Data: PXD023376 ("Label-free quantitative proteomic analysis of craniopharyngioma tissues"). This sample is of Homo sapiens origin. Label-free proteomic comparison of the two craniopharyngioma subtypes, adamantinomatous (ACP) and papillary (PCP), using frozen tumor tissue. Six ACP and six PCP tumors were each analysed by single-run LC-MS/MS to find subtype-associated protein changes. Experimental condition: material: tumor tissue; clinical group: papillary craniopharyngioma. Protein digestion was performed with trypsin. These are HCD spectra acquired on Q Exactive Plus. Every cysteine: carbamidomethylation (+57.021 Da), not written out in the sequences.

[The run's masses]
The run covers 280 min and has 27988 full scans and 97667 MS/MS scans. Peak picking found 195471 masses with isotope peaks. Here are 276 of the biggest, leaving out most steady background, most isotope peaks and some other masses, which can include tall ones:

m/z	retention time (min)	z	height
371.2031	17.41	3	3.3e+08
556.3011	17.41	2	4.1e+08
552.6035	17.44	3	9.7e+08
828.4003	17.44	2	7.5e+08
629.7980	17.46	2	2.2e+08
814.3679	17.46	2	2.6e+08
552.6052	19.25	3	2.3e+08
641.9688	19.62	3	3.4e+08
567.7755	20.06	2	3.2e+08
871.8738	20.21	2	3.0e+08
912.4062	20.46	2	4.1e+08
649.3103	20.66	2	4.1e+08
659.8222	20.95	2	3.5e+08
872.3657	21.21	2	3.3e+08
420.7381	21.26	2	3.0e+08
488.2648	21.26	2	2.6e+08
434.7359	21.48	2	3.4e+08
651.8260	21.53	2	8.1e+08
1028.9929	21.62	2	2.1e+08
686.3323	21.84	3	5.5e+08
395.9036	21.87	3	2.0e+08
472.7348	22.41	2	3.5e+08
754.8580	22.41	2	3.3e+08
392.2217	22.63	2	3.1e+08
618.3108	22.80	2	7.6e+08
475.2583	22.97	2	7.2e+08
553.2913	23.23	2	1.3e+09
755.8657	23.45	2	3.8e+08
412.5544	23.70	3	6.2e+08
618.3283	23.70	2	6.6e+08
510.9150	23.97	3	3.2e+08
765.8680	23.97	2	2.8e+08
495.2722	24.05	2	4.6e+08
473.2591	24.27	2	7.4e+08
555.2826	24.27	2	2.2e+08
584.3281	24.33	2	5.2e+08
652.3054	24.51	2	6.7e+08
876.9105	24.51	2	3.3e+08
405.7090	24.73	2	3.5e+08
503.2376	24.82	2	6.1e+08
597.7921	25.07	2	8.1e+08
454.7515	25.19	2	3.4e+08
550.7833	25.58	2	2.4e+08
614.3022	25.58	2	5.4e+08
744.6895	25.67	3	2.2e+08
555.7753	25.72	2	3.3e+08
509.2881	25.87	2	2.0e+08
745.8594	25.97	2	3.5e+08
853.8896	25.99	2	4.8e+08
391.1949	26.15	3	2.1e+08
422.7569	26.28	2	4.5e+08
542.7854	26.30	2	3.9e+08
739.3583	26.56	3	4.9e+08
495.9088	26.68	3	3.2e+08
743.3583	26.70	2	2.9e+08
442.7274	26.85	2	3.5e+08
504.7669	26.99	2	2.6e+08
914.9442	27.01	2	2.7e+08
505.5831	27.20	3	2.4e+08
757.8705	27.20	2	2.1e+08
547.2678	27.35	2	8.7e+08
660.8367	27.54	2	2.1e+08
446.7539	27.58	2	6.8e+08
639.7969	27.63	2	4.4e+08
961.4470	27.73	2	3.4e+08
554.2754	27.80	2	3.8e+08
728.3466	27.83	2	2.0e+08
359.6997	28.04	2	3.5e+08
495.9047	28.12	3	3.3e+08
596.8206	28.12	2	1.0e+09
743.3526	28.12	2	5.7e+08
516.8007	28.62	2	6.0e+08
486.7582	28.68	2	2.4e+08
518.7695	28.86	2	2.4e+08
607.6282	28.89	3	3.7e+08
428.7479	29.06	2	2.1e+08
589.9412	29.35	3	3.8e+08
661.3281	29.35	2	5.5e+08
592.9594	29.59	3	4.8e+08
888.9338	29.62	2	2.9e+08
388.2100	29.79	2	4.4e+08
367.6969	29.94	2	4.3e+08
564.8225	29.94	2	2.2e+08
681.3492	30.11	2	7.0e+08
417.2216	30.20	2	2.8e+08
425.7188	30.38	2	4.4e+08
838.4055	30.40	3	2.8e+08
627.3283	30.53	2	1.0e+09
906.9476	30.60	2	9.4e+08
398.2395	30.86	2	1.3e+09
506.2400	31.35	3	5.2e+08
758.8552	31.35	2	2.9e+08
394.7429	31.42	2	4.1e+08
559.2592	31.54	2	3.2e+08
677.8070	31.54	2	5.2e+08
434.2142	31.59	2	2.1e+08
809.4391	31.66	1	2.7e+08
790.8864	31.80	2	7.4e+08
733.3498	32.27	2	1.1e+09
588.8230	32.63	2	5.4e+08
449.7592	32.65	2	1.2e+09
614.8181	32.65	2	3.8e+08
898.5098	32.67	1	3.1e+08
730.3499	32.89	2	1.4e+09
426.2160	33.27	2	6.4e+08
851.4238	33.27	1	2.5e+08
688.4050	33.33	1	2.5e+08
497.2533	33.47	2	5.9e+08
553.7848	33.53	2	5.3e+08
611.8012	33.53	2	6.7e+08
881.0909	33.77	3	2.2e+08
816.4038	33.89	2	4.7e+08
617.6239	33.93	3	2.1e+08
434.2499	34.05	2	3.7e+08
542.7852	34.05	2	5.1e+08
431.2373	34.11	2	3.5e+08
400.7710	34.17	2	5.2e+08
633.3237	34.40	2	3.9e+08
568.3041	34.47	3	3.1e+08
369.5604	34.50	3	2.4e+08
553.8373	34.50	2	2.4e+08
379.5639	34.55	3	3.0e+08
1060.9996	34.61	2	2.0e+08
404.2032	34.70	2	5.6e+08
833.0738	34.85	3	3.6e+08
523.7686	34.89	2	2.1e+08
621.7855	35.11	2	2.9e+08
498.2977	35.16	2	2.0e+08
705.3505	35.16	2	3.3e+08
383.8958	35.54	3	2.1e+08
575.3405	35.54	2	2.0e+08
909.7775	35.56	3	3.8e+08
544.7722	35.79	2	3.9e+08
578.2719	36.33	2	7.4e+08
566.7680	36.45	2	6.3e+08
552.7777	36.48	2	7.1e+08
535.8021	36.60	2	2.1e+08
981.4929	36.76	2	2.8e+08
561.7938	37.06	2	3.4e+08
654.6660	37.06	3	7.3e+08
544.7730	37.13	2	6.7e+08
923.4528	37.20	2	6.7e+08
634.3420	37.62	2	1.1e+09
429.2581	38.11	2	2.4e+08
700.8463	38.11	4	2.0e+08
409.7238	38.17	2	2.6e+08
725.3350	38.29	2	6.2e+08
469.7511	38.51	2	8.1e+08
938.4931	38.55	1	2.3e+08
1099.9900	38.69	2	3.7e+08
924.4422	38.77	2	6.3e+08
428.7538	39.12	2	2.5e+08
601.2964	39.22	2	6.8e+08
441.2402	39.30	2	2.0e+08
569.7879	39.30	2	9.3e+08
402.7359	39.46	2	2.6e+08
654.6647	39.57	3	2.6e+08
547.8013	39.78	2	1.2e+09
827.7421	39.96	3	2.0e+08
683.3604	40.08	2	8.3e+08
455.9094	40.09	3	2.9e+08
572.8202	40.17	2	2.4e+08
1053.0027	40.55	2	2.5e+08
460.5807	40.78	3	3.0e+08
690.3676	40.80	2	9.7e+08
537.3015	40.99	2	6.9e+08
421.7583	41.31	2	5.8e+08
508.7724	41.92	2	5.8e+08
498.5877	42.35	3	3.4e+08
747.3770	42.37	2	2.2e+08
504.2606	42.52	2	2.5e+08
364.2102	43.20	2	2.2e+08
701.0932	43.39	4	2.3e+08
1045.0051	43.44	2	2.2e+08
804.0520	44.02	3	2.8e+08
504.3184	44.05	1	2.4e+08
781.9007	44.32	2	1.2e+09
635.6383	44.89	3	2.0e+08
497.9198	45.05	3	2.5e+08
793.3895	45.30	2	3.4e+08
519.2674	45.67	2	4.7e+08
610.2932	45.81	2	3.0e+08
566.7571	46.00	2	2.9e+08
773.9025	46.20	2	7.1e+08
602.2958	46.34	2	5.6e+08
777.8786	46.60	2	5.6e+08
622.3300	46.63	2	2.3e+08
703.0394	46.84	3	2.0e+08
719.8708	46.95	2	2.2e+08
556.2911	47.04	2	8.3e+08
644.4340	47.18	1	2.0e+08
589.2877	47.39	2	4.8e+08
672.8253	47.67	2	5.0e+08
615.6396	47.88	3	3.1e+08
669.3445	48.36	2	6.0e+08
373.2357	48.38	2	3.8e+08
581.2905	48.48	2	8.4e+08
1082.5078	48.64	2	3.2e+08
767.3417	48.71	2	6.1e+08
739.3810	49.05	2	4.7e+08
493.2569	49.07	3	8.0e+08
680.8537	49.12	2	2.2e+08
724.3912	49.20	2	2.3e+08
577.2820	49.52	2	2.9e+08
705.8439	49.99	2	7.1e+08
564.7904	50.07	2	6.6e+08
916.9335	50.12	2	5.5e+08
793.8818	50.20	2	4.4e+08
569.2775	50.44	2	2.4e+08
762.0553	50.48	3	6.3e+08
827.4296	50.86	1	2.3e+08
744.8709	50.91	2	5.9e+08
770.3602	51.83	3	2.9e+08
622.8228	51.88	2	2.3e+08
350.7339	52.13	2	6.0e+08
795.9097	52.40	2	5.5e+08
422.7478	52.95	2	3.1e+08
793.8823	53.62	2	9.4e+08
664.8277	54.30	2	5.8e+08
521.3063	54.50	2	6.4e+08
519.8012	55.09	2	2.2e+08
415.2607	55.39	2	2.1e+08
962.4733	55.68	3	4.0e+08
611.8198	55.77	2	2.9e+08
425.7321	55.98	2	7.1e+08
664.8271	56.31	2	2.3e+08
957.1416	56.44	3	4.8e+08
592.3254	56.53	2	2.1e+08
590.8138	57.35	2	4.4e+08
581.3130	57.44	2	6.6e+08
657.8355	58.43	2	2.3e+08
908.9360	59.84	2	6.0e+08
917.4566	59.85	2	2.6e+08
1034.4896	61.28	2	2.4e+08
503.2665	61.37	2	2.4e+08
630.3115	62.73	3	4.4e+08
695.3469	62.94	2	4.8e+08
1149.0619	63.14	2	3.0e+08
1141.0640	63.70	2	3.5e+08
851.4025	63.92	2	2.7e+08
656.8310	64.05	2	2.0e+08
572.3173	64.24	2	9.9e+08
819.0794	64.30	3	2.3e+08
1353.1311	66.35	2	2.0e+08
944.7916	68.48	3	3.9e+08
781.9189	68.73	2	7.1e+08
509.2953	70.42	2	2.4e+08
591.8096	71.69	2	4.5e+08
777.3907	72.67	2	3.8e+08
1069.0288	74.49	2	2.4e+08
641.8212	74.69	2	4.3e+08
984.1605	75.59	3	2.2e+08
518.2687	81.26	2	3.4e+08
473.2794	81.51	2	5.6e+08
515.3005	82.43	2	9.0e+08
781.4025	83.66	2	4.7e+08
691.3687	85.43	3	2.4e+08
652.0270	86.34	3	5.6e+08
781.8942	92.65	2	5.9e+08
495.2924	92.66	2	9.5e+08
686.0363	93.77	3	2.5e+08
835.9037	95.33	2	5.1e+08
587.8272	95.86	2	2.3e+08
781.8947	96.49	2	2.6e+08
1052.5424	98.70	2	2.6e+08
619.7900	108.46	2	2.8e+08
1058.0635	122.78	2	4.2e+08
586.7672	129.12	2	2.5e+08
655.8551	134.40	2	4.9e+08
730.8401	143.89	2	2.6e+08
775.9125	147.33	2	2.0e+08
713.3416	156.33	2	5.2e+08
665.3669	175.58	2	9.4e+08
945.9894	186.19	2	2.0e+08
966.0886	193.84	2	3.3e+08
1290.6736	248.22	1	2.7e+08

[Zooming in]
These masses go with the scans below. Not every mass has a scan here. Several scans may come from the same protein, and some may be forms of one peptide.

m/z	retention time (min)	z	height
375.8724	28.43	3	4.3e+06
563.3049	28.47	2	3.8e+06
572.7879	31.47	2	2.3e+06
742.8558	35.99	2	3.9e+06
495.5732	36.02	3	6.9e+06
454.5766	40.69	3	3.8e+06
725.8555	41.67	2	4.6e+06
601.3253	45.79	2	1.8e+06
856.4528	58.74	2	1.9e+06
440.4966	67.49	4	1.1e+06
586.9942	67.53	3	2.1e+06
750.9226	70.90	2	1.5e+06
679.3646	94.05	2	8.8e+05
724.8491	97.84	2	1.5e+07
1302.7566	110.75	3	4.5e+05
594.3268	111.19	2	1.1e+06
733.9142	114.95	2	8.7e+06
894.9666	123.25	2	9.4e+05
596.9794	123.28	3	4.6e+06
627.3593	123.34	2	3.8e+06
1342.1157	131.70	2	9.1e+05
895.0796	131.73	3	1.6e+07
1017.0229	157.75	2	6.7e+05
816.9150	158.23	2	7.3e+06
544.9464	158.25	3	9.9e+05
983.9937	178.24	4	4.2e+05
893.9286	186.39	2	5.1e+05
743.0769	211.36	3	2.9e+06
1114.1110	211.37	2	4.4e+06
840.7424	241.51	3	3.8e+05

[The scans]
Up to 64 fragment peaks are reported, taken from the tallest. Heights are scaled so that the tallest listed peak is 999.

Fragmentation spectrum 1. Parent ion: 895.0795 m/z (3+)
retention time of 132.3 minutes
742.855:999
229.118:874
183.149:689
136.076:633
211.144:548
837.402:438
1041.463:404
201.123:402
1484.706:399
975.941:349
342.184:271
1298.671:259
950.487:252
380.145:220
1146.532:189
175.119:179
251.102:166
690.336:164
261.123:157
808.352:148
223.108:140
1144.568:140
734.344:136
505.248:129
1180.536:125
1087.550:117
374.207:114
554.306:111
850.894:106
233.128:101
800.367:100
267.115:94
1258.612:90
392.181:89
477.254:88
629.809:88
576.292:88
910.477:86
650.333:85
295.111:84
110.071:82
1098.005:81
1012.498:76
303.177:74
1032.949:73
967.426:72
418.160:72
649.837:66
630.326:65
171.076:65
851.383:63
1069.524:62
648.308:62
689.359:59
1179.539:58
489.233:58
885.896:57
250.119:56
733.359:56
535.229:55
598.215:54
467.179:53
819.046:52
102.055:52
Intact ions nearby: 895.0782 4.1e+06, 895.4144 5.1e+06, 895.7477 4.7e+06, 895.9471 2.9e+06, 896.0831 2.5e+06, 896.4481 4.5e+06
Annotation:
- 175.119: y1+
- 303.177: y2+
- 576.292: y4+
- 690.336: y5+
- 837.402: y6+
- 950.487: y7+
- 1087.550: y8+
- 1144.568: y9+
- 1258.612: y10+
- 629.809: y10++
- 1484.706: y12+
- 742.855: y12++
- 800.367: y13++
- 850.894: y14++
- 975.941: y16++
- 1041.463: y17++
- 1098.005: y18++
- 1146.532: y19++
- 819.046: y20+++
- 229.118: b2+
- 392.181: b3+
- 489.233: b4+
- 733.359: b6+
- 734.344: y12-NH3++
- 885.896: y15-NH3++
- 967.426: y16-NH3++
- 1032.949: y17-NH3++
- 201.123: a2+
- 183.149: int. PI-CO
- 211.144: int. PI
- 223.108: int. YS-CO
- 233.128: int. YP-CO
- 251.102: int. YS
- 261.123: int. YP
- 267.115: int. MY-CO
- 295.111: int. MY
- 342.184: int. PIM
- 374.207: int. YPI
- 467.179: int. YSTD
- 505.248: int. YPIM
- 535.229: int. IFNC
- 648.308: int. PENGHI
- 102.055: E immonium
- 110.071: H immonium
- 136.076: Y immonium
Leading candidate: VEYPIMYSTDPENGHIFNCIQR (very strong, 99%)

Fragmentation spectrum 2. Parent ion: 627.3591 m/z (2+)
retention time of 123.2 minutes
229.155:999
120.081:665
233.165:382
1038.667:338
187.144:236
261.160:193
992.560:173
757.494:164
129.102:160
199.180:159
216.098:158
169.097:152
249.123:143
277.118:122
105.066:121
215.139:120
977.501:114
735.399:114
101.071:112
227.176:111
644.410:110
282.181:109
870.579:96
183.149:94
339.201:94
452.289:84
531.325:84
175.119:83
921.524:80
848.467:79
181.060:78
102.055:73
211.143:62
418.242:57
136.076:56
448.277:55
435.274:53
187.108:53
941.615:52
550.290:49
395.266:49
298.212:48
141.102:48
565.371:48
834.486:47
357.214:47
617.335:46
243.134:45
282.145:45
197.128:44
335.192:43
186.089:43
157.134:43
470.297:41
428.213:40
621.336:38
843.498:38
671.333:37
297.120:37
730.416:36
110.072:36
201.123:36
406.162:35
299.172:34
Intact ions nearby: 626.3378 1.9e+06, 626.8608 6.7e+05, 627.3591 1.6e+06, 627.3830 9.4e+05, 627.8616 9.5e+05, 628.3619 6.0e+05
Annotation:
- 229.155: y2+
- 357.214: y3+
- 671.333: y6+
- 227.176: b2+
- 298.212: b3+
- 470.297: b5+
- 211.143: y2-H2O+
- 339.201: y3-H2O+
- 452.289: b5-H2O+
- 565.371: b6-H2O+
- 199.180: a2+
- 428.213: int. IENA
- 101.071: Q immonium
- 102.055: E immonium
Leading candidate: IIAATIENAQPI (very strong, 99%)

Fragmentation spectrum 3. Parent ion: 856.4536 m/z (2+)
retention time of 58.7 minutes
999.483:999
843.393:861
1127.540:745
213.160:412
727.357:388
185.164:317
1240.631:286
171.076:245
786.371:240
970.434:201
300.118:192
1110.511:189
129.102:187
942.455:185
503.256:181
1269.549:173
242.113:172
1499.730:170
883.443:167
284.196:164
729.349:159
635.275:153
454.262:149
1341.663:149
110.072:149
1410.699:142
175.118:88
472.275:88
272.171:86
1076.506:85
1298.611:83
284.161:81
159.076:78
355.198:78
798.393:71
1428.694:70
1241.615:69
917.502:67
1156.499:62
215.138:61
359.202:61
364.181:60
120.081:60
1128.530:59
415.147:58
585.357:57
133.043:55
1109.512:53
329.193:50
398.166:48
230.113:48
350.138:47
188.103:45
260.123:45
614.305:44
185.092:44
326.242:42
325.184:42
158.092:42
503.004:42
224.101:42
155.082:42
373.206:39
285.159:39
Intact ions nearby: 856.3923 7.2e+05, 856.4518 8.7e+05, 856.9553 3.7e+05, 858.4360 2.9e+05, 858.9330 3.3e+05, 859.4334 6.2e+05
Annotation:
- 175.118: y1+
- 272.171: y2+
- 359.202: y3+
- 503.256: y5+
- 729.349: y7+
- 786.371: y8+
- 843.393: y9+
- 942.455: y10+
- 999.483: y11+
- 1127.540: y12+
- 1240.631: y13+
- 1341.663: y14+
- 1428.694: y15+
- 1499.730: y16+
- 213.160: b2+
- 284.196: b3+
- 472.275: b5+
- 585.357: b6+
- 158.092: y1-NH3+
- 1110.511: y12-NH3+
- 1410.699: y15-H2O+
- 454.262: b5-H2O+
- 185.164: a2+
- 155.082: int. GP
- 159.076: int. AS
- 185.092: int. SP
- 215.138: int. TL
- 242.113: int. AST-H2O
- 260.123: int. AST
- 373.206: int. ASTL
Leading candidate: LVASTLQGVGGPEGSSPR (very strong, 99%)

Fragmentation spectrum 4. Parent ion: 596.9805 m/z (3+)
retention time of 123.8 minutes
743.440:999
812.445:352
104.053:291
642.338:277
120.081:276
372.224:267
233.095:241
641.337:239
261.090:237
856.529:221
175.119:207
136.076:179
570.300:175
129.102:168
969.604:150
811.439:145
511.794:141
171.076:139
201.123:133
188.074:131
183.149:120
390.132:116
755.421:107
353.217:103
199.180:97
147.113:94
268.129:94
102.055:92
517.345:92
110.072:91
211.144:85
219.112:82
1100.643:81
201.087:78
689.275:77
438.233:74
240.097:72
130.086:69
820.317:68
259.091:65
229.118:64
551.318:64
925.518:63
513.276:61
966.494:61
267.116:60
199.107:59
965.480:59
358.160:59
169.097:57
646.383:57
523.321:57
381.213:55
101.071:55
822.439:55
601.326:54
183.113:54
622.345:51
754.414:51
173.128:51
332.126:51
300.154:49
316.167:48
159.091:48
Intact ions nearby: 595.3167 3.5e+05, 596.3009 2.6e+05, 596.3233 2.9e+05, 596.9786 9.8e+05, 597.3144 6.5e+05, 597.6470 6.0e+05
Annotation:
- 175.119: y1+
- 517.345: y4+
- 646.383: y5+
- 743.440: y6+
- 372.224: y6++
- 856.529: y7+
- 969.604: y8+
- 1100.643: y9+
- 261.090: b2+
- 390.132: b3+
- 689.275: b6+
- 820.317: b7+
- 233.095: a2+
- 300.154: int. VEA
- 316.167: int. AML
- 332.126: int. EAM
- 358.160: int. EEV
- 102.055: E immonium
- 104.053: M immonium
Leading candidate: MEEVEAMLLPETLKR (very strong, 99%)

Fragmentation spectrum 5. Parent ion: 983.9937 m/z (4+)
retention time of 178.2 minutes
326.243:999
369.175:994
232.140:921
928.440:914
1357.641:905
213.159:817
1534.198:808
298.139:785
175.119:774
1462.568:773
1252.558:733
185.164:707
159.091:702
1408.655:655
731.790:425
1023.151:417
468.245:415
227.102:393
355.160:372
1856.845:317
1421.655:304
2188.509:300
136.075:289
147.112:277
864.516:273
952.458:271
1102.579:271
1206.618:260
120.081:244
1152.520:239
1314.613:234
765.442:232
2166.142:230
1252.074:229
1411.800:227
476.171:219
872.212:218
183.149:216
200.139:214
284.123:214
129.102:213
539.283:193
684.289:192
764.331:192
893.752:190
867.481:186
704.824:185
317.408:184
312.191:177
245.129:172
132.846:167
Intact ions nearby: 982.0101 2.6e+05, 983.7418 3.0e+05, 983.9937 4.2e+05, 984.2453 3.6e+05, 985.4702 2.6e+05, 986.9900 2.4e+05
Annotation:
- 175.119: y1+
- 232.140: y2+
- 1408.655: y11+
- 704.824: y11++
- 928.440: y16++
- 1252.074: y22++
- 1534.198: y28++
- 1023.151: y28+++
- 213.159: b2+
- 326.243: b3+
- 765.442: b8+
- 864.516: b9+
- 185.164: a2+
- 227.102: int. PE
- 284.123: int. PEG
- 298.139: int. APE
- 312.191: int. PIT
- 355.160: int. PEGA
- 369.175: int. APEA
- 468.245: int. PEAAV
- 136.075: Y immonium
- 159.091: W immonium
Leading candidate: VILAPEAAVPEGAPITVTCADPAAHAPTLYTWYHN[Deamidated]GR via the M+2 peak (strong, 90%)

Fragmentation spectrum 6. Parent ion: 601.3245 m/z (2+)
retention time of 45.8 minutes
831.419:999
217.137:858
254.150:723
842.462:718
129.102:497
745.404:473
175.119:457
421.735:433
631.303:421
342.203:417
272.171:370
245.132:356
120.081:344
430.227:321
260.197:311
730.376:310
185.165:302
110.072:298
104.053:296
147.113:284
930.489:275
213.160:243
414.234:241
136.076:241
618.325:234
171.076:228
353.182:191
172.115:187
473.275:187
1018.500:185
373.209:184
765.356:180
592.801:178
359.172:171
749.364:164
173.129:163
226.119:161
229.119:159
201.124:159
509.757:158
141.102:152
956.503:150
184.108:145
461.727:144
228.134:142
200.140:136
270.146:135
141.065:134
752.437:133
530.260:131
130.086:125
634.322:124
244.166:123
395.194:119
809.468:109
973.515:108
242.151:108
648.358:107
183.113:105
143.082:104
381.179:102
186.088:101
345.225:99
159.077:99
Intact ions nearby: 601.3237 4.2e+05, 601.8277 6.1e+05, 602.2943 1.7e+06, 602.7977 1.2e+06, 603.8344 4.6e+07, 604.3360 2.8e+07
Annotation:
- 175.119: y1+
- 272.171: y2+
- 530.260: y4+
- 631.303: y5+
- 730.376: y6+
- 831.419: y7+
- 159.077: b2+
- 930.489: b9+
- 141.065: b2-H2O+
- 254.150: b3-H2O+
- 244.166: a3+
- 592.801: precursor-NH3++
Leading candidate: GTLVTVTEEPR (very strong, 99%)

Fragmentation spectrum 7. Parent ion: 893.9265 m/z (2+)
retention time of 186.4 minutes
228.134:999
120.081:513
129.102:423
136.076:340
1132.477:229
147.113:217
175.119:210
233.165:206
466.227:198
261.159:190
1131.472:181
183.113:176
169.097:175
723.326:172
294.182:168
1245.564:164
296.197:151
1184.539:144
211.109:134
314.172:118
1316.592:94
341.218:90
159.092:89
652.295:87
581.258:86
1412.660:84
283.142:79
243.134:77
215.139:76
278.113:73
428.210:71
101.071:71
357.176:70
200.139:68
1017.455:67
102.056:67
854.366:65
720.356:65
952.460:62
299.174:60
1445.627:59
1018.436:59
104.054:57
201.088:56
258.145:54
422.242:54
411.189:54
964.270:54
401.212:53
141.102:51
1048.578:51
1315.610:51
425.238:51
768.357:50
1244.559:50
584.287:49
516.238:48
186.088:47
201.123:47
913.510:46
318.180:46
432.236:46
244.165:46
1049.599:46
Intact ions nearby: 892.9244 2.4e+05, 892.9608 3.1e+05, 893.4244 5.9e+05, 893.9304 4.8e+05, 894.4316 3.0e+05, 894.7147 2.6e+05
Annotation: no ion series assigned
Leading candidate: no confident match

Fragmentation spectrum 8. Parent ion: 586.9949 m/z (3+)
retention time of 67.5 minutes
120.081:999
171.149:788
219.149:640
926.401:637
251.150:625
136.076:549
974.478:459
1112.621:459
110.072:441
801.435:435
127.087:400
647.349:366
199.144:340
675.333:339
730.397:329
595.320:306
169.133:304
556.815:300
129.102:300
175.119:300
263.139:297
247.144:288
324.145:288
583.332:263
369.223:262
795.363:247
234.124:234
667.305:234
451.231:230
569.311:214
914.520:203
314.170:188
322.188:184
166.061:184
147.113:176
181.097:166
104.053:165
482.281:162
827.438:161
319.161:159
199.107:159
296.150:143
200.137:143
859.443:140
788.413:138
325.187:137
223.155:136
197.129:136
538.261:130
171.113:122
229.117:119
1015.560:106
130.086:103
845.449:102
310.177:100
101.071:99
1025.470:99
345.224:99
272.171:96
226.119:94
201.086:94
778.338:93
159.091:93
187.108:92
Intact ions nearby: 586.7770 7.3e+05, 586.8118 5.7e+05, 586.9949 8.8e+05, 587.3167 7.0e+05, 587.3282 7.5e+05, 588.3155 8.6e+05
Annotation:
- 175.119: y1+
- 345.224: y3+
- 482.281: y4+
- 583.332: y5+
- 730.397: y6+
- 801.435: y7+
- 914.520: y8+
- 1015.560: y9+
- 1112.621: y10+
- 556.815: y10++
- 251.150: b2+
- 322.188: b3+
- 451.231: b4+
- 226.119: b4++
- 647.349: b6+
- 845.449: b8+
- 827.438: b8-H2O+
- 223.155: a2+
- 110.072: H immonium
- 120.081: F immonium
Leading candidate: LHAEPVPTLAFTHVAR (very strong, 99%)
Likely also present: FVMQEEFSR (2+), giving b2+ 247.144, y4+ 538.261, y5+ 667.305, y6+ 795.363, y7+ 926.401, y8+ 1025.470

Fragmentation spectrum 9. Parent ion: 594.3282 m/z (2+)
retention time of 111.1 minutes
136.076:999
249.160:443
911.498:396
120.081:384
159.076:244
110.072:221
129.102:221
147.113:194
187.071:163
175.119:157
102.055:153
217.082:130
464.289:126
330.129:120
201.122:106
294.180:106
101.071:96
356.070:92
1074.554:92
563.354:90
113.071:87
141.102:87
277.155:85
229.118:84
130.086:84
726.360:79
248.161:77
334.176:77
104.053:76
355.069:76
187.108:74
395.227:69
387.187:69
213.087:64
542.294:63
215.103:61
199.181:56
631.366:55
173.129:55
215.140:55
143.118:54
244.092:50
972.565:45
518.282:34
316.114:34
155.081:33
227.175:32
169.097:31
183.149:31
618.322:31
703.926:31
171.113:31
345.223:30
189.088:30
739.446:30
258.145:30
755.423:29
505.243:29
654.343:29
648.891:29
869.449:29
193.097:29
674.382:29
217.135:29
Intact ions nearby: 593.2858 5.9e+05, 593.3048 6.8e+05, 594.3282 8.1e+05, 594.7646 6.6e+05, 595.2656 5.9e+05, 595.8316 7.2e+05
Annotation:
- 147.113: y1+
- 294.180: y2+
- 464.289: y4+
- 563.354: y5+
- 911.498: y8+
- 1074.554: y9+
- 277.155: b2+
- 334.176: b3+
- 129.102: y1-H2O+
- 130.086: y1-NH3+
- 674.382: y6-NH3+
- 249.160: a2+
- 143.118: int. GL-CO
- 171.113: int. GL
- 101.071: Q immonium
- 120.081: F immonium
- 136.076: Y immonium
Leading candidate: LYGYQVGLFK (very strong, 99%)

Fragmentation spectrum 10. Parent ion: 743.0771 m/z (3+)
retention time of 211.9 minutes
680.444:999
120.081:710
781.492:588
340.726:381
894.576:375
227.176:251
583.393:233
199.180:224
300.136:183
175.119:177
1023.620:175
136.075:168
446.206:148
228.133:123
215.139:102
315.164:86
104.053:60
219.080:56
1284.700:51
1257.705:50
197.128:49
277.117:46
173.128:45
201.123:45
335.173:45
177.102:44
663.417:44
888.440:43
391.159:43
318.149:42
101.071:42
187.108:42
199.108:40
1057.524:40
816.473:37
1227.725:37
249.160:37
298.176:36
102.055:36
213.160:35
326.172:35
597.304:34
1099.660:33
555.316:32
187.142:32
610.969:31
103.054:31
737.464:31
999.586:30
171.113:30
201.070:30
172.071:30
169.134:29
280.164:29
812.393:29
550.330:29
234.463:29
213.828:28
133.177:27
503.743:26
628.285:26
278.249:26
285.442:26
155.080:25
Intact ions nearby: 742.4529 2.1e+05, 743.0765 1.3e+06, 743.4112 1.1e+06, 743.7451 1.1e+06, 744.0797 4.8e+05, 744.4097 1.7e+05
Annotation:
- 175.119: y1+
- 583.393: y5+
- 680.444: y6+
- 340.726: y6++
- 781.492: y7+
- 894.576: y8+
- 1023.620: y9+
- 219.080: b2+
- 318.149: b3+
- 446.206: b4+
- 663.417: y6-NH3+
- 201.070: b2-H2O+
- 300.136: b3-H2O+
- 812.393: b8-H2O+
- 169.134: int. PV-CO
- 171.113: int. LG
- 173.128: int. TV-CO
- 187.108: int. SV
- 187.142: int. IT-CO
- 197.128: int. PV
- 199.108: int. PT
- 201.123: int. TV
- 213.160: int. VL
- 215.139: int. IT
- 228.133: int. VQ
- 277.117: int. FE
- 280.164: int. PTV-H2O
- 298.176: int. PTV
- 315.164: int. SVQ
- 391.159: int. GGFE
- 555.316: int. PTVSLG
- 101.071: Q immonium
- 102.055: E immonium
- 104.053: M immonium
- 120.081: F immonium
Leading candidate: MSVQPTVSLGGFEITPPVVLR (very strong, 99%)

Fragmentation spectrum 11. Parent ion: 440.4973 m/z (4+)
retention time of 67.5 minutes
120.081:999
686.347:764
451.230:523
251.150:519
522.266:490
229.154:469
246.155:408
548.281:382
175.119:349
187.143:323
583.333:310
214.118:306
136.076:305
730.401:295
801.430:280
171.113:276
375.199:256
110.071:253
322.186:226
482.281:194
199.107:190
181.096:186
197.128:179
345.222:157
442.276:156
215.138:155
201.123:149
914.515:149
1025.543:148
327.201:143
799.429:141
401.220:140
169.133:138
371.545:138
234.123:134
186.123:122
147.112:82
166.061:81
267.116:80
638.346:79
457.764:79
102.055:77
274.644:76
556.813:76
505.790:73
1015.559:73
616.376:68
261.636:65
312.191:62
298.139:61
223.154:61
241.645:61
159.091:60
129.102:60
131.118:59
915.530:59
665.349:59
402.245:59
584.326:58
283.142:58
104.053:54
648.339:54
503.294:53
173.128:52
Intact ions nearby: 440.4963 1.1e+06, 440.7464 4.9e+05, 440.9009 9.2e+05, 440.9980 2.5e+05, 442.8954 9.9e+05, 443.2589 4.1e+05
The same neutral mass as scan 8, at another charge and at about the same time. Recurring here: that scan's y3+, y4+, y5+, y6+, y7+, y8+, y9+ and y10++.
Annotation:
- 175.119: y1+
- 246.155: y2+
- 345.222: y3+
- 482.281: y4+
- 241.645: y4++
- 583.333: y5+
- 730.401: y6+
- 801.430: y7+
- 401.220: y7++
- 914.515: y8+
- 457.764: y8++
- 1015.559: y9+
- 556.813: y10++
- 371.545: y10+++
- 251.150: b2+
- 322.186: b3+
- 451.230: b4+
- 548.281: b5+
- 274.644: b5++
- 223.154: a2+
- 169.133: int. PV-CO
- 171.113: int. VA
- 181.096: int. PT-H2O
- 187.143: int. TL-CO
- 197.128: int. PV
- 199.107: int. PT
- 215.138: int. TL
- 298.139: int. AEP
- 312.191: int. PTL
- 102.055: E immonium
- 110.071: H immonium
- 120.081: F immonium
Leading candidate: LHAEPVPTLAFTHVAR (very strong, 99%)
Likely also present: RLTAEDLFEAR (3+), giving y3+ 375.199, b4+ 442.276, y4+ 522.266, b6+ 686.347, b7+ 799.429

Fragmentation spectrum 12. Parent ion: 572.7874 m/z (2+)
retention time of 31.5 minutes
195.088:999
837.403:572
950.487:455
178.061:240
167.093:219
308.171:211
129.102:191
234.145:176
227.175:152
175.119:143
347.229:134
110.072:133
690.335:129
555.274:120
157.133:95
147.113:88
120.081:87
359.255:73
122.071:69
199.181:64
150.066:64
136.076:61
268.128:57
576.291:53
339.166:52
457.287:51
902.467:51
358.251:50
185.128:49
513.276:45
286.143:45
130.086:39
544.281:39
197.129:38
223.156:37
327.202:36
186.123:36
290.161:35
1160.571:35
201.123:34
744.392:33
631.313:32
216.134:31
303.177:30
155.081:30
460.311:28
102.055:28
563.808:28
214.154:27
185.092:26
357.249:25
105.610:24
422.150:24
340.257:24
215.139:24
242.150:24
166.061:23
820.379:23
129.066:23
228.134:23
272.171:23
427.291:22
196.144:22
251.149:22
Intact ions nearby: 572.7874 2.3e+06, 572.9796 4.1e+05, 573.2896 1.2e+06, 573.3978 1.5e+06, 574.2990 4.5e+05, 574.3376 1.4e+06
Against scan 1, the neutral mass is about 1538.66 Da lighter. The peaks in common include scan 1's y1+, y2+, y4+, y5+, y6+ and y7+.
Annotation:
- 175.119: y1+
- 303.177: y2+
- 576.291: y4+
- 690.335: y5+
- 837.403: y6+
- 950.487: y7+
- 544.281: y8++
- 195.088: b2+
- 308.171: b3+
- 820.379: y6-NH3+
- 290.161: b3-H2O+
- 167.093: a2+
- 214.154: int. IQ-CO
- 223.156: int. HI-CO
- 242.150: int. IQ
- 251.149: int. HI
- 422.150: int. FNC
- 110.072: H immonium
- 120.081: F immonium
Leading candidate: GHIFNCIQR (very strong, 99%)

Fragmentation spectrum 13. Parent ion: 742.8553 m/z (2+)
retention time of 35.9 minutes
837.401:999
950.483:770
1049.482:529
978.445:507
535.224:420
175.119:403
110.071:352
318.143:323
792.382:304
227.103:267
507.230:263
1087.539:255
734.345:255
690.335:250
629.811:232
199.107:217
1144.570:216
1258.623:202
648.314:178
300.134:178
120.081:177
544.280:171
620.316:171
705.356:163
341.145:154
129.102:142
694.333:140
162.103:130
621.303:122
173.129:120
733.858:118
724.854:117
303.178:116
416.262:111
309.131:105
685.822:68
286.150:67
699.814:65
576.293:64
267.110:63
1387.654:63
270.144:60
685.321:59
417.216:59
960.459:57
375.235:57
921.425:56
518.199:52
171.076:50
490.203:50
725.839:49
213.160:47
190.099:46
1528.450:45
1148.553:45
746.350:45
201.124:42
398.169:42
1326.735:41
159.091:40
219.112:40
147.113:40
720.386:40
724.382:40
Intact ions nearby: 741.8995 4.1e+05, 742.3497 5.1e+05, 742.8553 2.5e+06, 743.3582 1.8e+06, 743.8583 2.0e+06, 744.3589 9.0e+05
Compared with scan 12, this peptide measures about 340.14 Da heavier. Recurring here: that scan's y1+, y2+, y4+, y5+, y6+, y7+ and y8++. Shifted by that mass: scan 12's b2+ to 535.224 (b5+ here), b3+ to 648.314 (b6+ here).
Annotation:
- 175.119: y1+
- 303.178: y2+
- 416.262: y3+
- 576.293: y4+
- 690.335: y5+
- 837.401: y6+
- 950.483: y7+
- 1087.539: y8+
- 544.280: y8++
- 1144.570: y9+
- 1258.623: y10+
- 629.811: y10++
- 1387.654: y11+
- 694.333: y11++
- 227.103: b2+
- 341.145: b3+
- 398.169: b4+
- 535.224: b5+
- 648.314: b6+
- 286.150: y2-NH3+
- 621.303: y10-NH3++
- 685.321: y11-H2O++
- 685.822: y11-NH3++
- 518.199: b5-NH3+
- 199.107: a2+
- 507.230: a5+
- 620.316: a6+
- 733.858: precursor-H2O++
- 734.345: precursor-NH3++
- 309.131: int. NGH
- 110.071: H immonium
- 120.081: F immonium
Leading candidate: PENGHIFNCIQR (very strong, 99%)

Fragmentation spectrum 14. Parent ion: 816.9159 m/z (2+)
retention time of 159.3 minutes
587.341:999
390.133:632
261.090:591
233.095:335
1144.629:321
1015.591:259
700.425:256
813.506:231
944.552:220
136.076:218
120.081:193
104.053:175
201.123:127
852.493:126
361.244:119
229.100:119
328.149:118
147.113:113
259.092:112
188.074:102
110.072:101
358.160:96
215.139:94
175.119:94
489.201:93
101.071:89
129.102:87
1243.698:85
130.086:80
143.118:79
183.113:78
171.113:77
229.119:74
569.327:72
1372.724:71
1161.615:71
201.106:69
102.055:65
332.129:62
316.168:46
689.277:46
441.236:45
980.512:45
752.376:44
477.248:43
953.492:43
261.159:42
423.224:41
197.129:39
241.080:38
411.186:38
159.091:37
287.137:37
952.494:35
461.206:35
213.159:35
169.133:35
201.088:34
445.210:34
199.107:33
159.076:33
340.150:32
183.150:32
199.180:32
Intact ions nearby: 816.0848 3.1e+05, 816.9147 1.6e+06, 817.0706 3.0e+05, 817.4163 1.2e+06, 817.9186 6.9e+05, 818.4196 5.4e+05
Against scan 4, this peptide measures about 156.10 Da lighter. Recurring here: scan 4's b2+, b3+ and b6+. Moved by the same mass: that scan's y4+ to 361.244 (y3+ here), y6+ to 587.341 (y5+ here), y7+ to 700.425 (y6+ here), y8+ to 813.506 (y7+ here), y9+ to 944.552 (y8+ here).
Annotation:
- 147.113: y1+
- 361.244: y3+
- 587.341: y5+
- 700.425: y6+
- 813.506: y7+
- 944.552: y8+
- 1015.591: y9+
- 1144.629: y10+
- 1243.698: y11+
- 261.090: b2+
- 390.133: b3+
- 489.201: b4+
- 689.277: b6+
- 129.102: y1-H2O+
- 130.086: y1-NH3+
- 569.327: y5-H2O+
- 233.095: a2+
- 461.206: a4+
- 197.129: int. TL-H2O
- 201.088: int. EA
- 201.123: int. EV-CO
- 215.139: int. TL
- 229.119: int. EV
- 241.080: int. EE-H2O
- 259.092: int. EE
- 316.168: int. AML
- 328.149: int. PET
- 332.129: int. EAM
- 340.150: int. EEV-H2O
- 358.160: int. EEV
- 441.236: int. LPET
- 445.210: int. EAML
- 102.055: E immonium
- 104.053: M immonium
Leading candidate: MEEVEAMLLPETLK (very strong, 99%)

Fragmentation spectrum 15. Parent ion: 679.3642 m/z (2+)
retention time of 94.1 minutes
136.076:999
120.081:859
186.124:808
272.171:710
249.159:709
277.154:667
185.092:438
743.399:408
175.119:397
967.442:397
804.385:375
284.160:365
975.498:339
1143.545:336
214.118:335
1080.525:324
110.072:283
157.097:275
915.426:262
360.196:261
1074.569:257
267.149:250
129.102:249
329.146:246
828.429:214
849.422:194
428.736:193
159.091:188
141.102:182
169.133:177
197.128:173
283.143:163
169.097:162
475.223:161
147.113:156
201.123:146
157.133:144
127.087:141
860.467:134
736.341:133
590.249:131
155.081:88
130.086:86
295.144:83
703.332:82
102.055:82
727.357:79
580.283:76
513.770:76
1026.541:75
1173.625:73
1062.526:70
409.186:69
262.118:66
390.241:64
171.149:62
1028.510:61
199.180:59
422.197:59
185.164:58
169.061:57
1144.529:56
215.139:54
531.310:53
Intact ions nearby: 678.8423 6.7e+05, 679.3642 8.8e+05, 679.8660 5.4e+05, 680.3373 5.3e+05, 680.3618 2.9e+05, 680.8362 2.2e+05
Annotation:
- 147.113: y1+
- 531.310: y5+
- 860.467: y8+
- 975.498: y9+
- 1074.569: y10+
- 1173.625: y11+
- 185.092: b2+
- 284.160: b3+
- 129.102: y1-H2O+
- 130.086: y1-NH3+
- 157.097: a2+
- 102.055: E immonium
Leading candidate: SPVVDSELAALEK (strong, 90%)

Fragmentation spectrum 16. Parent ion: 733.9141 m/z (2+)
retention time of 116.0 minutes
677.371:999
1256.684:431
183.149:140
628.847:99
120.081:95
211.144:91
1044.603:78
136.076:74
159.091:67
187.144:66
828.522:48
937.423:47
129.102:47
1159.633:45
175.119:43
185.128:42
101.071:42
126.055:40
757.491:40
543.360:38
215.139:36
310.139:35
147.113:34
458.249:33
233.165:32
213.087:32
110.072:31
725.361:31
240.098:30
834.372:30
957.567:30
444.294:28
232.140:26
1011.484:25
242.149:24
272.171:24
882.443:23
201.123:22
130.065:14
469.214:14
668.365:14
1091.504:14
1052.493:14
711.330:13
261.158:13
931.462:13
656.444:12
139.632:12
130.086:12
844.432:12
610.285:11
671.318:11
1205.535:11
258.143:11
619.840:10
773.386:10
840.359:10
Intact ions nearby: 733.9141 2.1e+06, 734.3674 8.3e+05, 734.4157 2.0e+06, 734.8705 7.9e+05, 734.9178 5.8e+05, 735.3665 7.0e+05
Annotation:
- 175.119: y1+
- 232.140: y2+
- 444.294: y4+
- 543.360: y5+
- 656.444: y6+
- 757.491: y7+
- 828.522: y8+
- 957.567: y9+
- 1044.603: y10+
- 1159.633: y11+
- 1256.684: y12+
- 628.847: y12++
- 677.371: y13++
- 211.144: b2+
- 619.840: y12-H2O++
- 668.365: y13-H2O++
- 183.149: a2+
- 187.144: int. TL-CO
- 213.087: int. PD
- 215.139: int. TL
- 310.139: int. PPD
Leading candidate: IPPDSEATLVLVGR (very strong, 99%)

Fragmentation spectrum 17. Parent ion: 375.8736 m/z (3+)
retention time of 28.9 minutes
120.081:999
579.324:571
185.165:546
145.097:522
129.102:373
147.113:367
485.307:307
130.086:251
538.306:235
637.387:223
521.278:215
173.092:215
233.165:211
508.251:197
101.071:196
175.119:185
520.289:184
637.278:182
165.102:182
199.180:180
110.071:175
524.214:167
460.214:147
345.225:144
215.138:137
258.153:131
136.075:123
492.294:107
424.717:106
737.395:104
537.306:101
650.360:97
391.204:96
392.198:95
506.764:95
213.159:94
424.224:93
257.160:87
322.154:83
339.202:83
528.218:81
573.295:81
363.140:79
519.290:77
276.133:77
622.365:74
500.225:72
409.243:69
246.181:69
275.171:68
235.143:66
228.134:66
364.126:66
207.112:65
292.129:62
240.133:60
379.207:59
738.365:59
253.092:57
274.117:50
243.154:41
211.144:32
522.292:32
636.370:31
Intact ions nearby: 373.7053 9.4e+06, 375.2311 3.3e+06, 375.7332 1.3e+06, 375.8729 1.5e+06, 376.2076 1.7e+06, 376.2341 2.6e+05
Annotation:
- 147.113: y1+
- 275.171: y2+
- 485.307: y4+
- 243.154: y4++
- 622.365: y5+
- 737.395: y6+
- 506.764: y8++
- 129.102: y1-H2O+
- 130.086: y1-NH3+
- 257.160: y2-H2O+
- 424.224: y7-H2O++
- 424.717: y7-NH3++
- 233.165: a2+
- 339.202: int. PLQ
- 528.218: int. FQDH
- 101.071: Q immonium
- 110.071: H immonium
- 120.081: F immonium
Leading candidate: IFQDHPLQK (very strong, 99%)

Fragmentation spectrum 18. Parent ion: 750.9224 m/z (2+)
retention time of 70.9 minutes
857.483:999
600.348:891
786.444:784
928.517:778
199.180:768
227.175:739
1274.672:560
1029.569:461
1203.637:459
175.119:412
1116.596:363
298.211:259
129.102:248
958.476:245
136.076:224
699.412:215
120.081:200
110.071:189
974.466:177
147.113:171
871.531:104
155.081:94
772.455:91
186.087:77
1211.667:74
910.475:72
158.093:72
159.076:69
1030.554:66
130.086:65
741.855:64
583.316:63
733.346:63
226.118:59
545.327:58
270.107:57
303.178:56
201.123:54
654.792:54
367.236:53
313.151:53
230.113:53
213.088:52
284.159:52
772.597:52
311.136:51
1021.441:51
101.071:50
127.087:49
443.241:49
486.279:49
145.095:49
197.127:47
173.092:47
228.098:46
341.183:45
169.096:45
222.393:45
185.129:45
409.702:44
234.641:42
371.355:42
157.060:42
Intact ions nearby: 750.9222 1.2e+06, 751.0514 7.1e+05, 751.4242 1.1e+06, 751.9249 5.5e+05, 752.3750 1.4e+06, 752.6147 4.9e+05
Annotation:
- 175.119: y1+
- 600.348: y5+
- 699.412: y6+
- 786.444: y7+
- 857.483: y8+
- 928.517: y9+
- 1029.569: y10+
- 1116.596: y11+
- 1203.637: y12+
- 1274.672: y13+
- 227.175: b2+
- 298.211: b3+
- 158.093: y1-NH3+
- 583.316: y5-NH3+
- 367.236: b4-H2O+
- 199.180: a2+
- 145.095: int. TA-CO
- 155.081: int. TA-H2O
- 159.076: int. AS
- 173.092: int. TA
- 185.129: int. LA
- 197.127: int. VP
- 230.113: int. AAS
- 284.159: int. SVP
- 313.151: int. PNT
Leading candidate: LLASSTAASVPNTLR (very strong, 99%)

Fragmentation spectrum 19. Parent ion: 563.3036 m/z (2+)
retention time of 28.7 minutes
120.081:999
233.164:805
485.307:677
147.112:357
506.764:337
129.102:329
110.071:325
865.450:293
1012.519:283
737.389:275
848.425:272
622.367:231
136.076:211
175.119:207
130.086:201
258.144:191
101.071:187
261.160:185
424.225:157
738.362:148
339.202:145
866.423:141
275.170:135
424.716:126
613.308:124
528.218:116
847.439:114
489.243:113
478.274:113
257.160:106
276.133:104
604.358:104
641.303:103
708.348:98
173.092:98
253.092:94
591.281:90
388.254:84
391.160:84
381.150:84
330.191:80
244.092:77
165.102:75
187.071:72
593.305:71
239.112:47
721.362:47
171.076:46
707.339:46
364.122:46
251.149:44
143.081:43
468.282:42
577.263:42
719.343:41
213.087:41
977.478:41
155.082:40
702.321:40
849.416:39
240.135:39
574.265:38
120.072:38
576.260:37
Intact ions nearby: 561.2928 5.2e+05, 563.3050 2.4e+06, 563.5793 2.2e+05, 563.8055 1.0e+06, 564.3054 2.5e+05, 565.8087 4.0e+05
The same neutral mass as scan 17, in a different charge state and at about the same time. The peaks in common include that scan's y1+, y2+, y4+, y5+, y6+ and y8++.
Annotation:
- 147.112: y1+
- 275.170: y2+
- 388.254: y3+
- 485.307: y4+
- 622.367: y5+
- 737.389: y6+
- 865.450: y7+
- 1012.519: y8+
- 506.764: y8++
- 261.160: b2+
- 641.303: b5+
- 738.362: b6+
- 129.102: y1-H2O+
- 130.086: y1-NH3+
- 257.160: y2-H2O+
- 258.144: y2-NH3+
- 468.282: y4-NH3+
- 847.439: y7-H2O+
- 848.425: y7-NH3+
- 424.225: y7-H2O++
- 424.716: y7-NH3++
- 233.164: a2+
- 613.308: a5+
- 244.092: int. QD
- 253.092: int. DH
- 276.133: int. FQ
- 339.202: int. PLQ
- 381.150: int. QDH
- 391.160: int. FQD
- 528.218: int. FQDH
- 101.071: Q immonium
- 110.071: H immonium
- 120.081: F immonium
Leading candidate: IFQDHPLQK (very strong, 99%)

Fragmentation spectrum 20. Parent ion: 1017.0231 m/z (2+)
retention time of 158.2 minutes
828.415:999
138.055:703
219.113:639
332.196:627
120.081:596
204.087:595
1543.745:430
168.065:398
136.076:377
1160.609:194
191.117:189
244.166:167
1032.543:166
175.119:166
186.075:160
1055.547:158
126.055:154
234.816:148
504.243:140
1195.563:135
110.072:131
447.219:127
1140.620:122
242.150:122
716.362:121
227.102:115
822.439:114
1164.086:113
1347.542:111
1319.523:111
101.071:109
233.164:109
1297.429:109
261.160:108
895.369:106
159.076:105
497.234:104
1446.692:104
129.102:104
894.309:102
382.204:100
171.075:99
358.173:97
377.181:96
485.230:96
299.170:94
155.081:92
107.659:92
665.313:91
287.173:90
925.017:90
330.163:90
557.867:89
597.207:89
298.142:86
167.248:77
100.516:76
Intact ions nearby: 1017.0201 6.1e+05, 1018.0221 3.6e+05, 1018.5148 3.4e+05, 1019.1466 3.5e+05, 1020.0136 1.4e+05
Annotation:
- 447.219: y4+
- 504.243: y5+
- 828.415: y8+
- 1055.547: y10+
- 219.113: b2+
- 332.196: b3+
- 716.362: b7+
- 191.117: a2+
- 159.076: int. AS
- 227.102: int. PE
- 233.164: int. FL-CO
- 261.160: int. FL
- 377.181: int. YVN
- 120.081: F immonium
- 136.076: Y immonium
Leading candidate: AFLASPEYVNLPINGNGKQ[Deamidated] (moderate, 65%); else AFLASPEYVNLPINGN[Deamidated]GKQ (very weak, 15%)
Same sequence; the site is what is uncertain.

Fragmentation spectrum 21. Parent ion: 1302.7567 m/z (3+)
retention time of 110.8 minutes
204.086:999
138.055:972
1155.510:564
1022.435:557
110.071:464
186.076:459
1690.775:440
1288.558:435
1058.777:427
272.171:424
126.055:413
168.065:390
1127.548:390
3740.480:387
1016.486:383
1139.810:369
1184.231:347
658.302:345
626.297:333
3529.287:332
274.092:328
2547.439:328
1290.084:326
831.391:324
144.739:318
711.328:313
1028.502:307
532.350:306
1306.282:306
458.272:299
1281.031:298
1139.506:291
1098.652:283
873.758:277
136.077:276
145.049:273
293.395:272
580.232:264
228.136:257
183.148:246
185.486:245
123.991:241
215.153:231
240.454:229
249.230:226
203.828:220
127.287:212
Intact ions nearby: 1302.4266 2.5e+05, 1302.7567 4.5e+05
Annotation: no ion series assigned
Leading candidate: none found

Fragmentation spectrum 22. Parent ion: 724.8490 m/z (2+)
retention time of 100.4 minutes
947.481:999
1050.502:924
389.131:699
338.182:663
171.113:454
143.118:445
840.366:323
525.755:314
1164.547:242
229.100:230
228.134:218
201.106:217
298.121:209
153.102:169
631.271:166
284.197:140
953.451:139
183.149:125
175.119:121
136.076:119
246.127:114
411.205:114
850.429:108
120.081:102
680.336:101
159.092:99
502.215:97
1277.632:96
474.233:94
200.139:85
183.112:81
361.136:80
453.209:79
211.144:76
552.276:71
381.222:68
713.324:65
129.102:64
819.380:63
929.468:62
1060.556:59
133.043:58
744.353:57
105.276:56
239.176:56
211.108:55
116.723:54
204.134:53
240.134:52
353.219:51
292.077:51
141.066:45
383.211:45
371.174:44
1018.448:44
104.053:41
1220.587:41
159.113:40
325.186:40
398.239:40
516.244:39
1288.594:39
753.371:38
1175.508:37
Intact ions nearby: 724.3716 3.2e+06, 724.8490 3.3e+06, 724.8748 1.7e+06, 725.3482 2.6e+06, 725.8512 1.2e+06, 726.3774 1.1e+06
Annotation:
- 204.134: y2+
- 753.371: y7+
- 850.429: y8+
- 947.481: y9+
- 1060.556: y10+
- 1220.587: y11+
- 229.100: b2+
- 389.131: b3+
- 502.215: b4+
- 129.102: y1-H2O+
- 929.468: y9-H2O+
- 201.106: a2+
- 361.136: a3+
- 371.174: int. CIP
- 516.244: int. PPSYA
- 631.271: int. PPSYAD
- 104.053: M immonium
- 133.043: C(cam) immonium
- 136.076: Y immonium
Leading candidate: PMCIPPSYADLGK (very strong, 99%)

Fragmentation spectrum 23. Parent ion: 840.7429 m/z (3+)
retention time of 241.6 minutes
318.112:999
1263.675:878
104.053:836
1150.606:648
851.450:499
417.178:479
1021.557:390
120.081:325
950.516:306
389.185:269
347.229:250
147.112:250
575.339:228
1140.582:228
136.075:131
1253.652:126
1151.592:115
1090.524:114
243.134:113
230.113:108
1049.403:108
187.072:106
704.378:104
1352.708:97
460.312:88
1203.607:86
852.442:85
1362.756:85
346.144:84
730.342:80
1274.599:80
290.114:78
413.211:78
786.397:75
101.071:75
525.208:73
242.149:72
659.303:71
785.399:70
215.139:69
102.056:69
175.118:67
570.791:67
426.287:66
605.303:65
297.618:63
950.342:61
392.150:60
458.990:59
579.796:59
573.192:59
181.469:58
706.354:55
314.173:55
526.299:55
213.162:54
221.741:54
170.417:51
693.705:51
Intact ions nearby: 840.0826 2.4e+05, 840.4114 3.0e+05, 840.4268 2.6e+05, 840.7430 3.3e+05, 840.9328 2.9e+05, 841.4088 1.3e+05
Annotation: no ion series assigned
Leading candidate: no peptide assigned

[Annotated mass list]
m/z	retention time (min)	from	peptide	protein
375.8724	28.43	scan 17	IFQDHPLQK	SLC4A1
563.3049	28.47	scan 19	IFQDHPLQK	SLC4A1
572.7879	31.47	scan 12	GHIFNCIQR	MGST3
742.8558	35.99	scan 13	PENGHIFNCIQR	MGST3
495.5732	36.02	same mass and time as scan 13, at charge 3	PENGHIFNCIQR	MGST3
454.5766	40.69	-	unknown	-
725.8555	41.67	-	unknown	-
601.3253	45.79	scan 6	GTLVTVTEEPR	SIGLEC1
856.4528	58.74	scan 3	LVASTLQGVGGPEGSSPR	SIGLEC1
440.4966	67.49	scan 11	LHAEPVPTLAFTHVAR	SIGLEC1
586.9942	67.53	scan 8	LHAEPVPTLAFTHVAR	SIGLEC1
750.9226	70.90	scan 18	LLASSTAASVPNTLR	SIGLEC1
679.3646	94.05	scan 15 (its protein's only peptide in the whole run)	SPVVDSELAALEK	B4GALNT2 (rests on one peptide)
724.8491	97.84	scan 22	PMCIPPSYADLGK	VDAC2
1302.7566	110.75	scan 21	unknown	-
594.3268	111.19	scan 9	LYGYQVGLFK	LACTB
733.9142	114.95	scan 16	IPPDSEATLVLVGR	SLC4A1
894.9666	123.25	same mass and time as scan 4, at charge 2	MEEVEAMLLPETLKR	SERPINA3
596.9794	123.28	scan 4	MEEVEAMLLPETLKR	SERPINA3
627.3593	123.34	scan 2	IIAATIENAQPI	KRT16 (or a close relative)
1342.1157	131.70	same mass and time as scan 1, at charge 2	VEYPIMYSTDPENGHIFNCIQR	MGST3
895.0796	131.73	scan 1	VEYPIMYSTDPENGHIFNCIQR	MGST3
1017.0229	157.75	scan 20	AFLASPEYVNLPINGNGKQ[Deamidated] (uncertain)	GSTP1, if the peptide is right
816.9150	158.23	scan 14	MEEVEAMLLPETLK	SERPINA3
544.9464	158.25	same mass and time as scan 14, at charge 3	MEEVEAMLLPETLK	SERPINA3
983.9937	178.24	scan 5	VILAPEAAVPEGAPITVTCADPAAHAPTLYTWYHN[Deamidated]GR via the M+2 peak	SIGLEC1
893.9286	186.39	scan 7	unknown	-
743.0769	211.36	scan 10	MSVQPTVSLGGFEITPPVVLR	NPM1
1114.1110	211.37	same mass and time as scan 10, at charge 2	MSVQPTVSLGGFEITPPVVLR	NPM1
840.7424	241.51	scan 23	unknown	-

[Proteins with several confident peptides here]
- Scans 1, 12 and 13: 3 peptides of Glutathione S-transferase 3, mitochondrial (MGST3, O14880). These scans cover residues 38-59 of its 152 residues.
- Scans 3, 5, 6, 8, 11 and 18: 5 peptides of Sialoadhesin (SIGLEC1, Q9BZZ2). These scans cover residues 130-140, 1023-1040, 1211-1225, 1263-1299 and 1488-1503 of its 1709 residues.
- Scans 4 and 14: 2 peptides of Alpha-1-antichymotrypsin (SERPINA3, P01011). These scans cover residues 284-298 of its 423 residues.
- Scans 16, 17 and 19: 2 peptides of Band 3 anion transport protein (SLC4A1, P02730). These scans cover residues 220-233 and 543-551 of its 911 residues.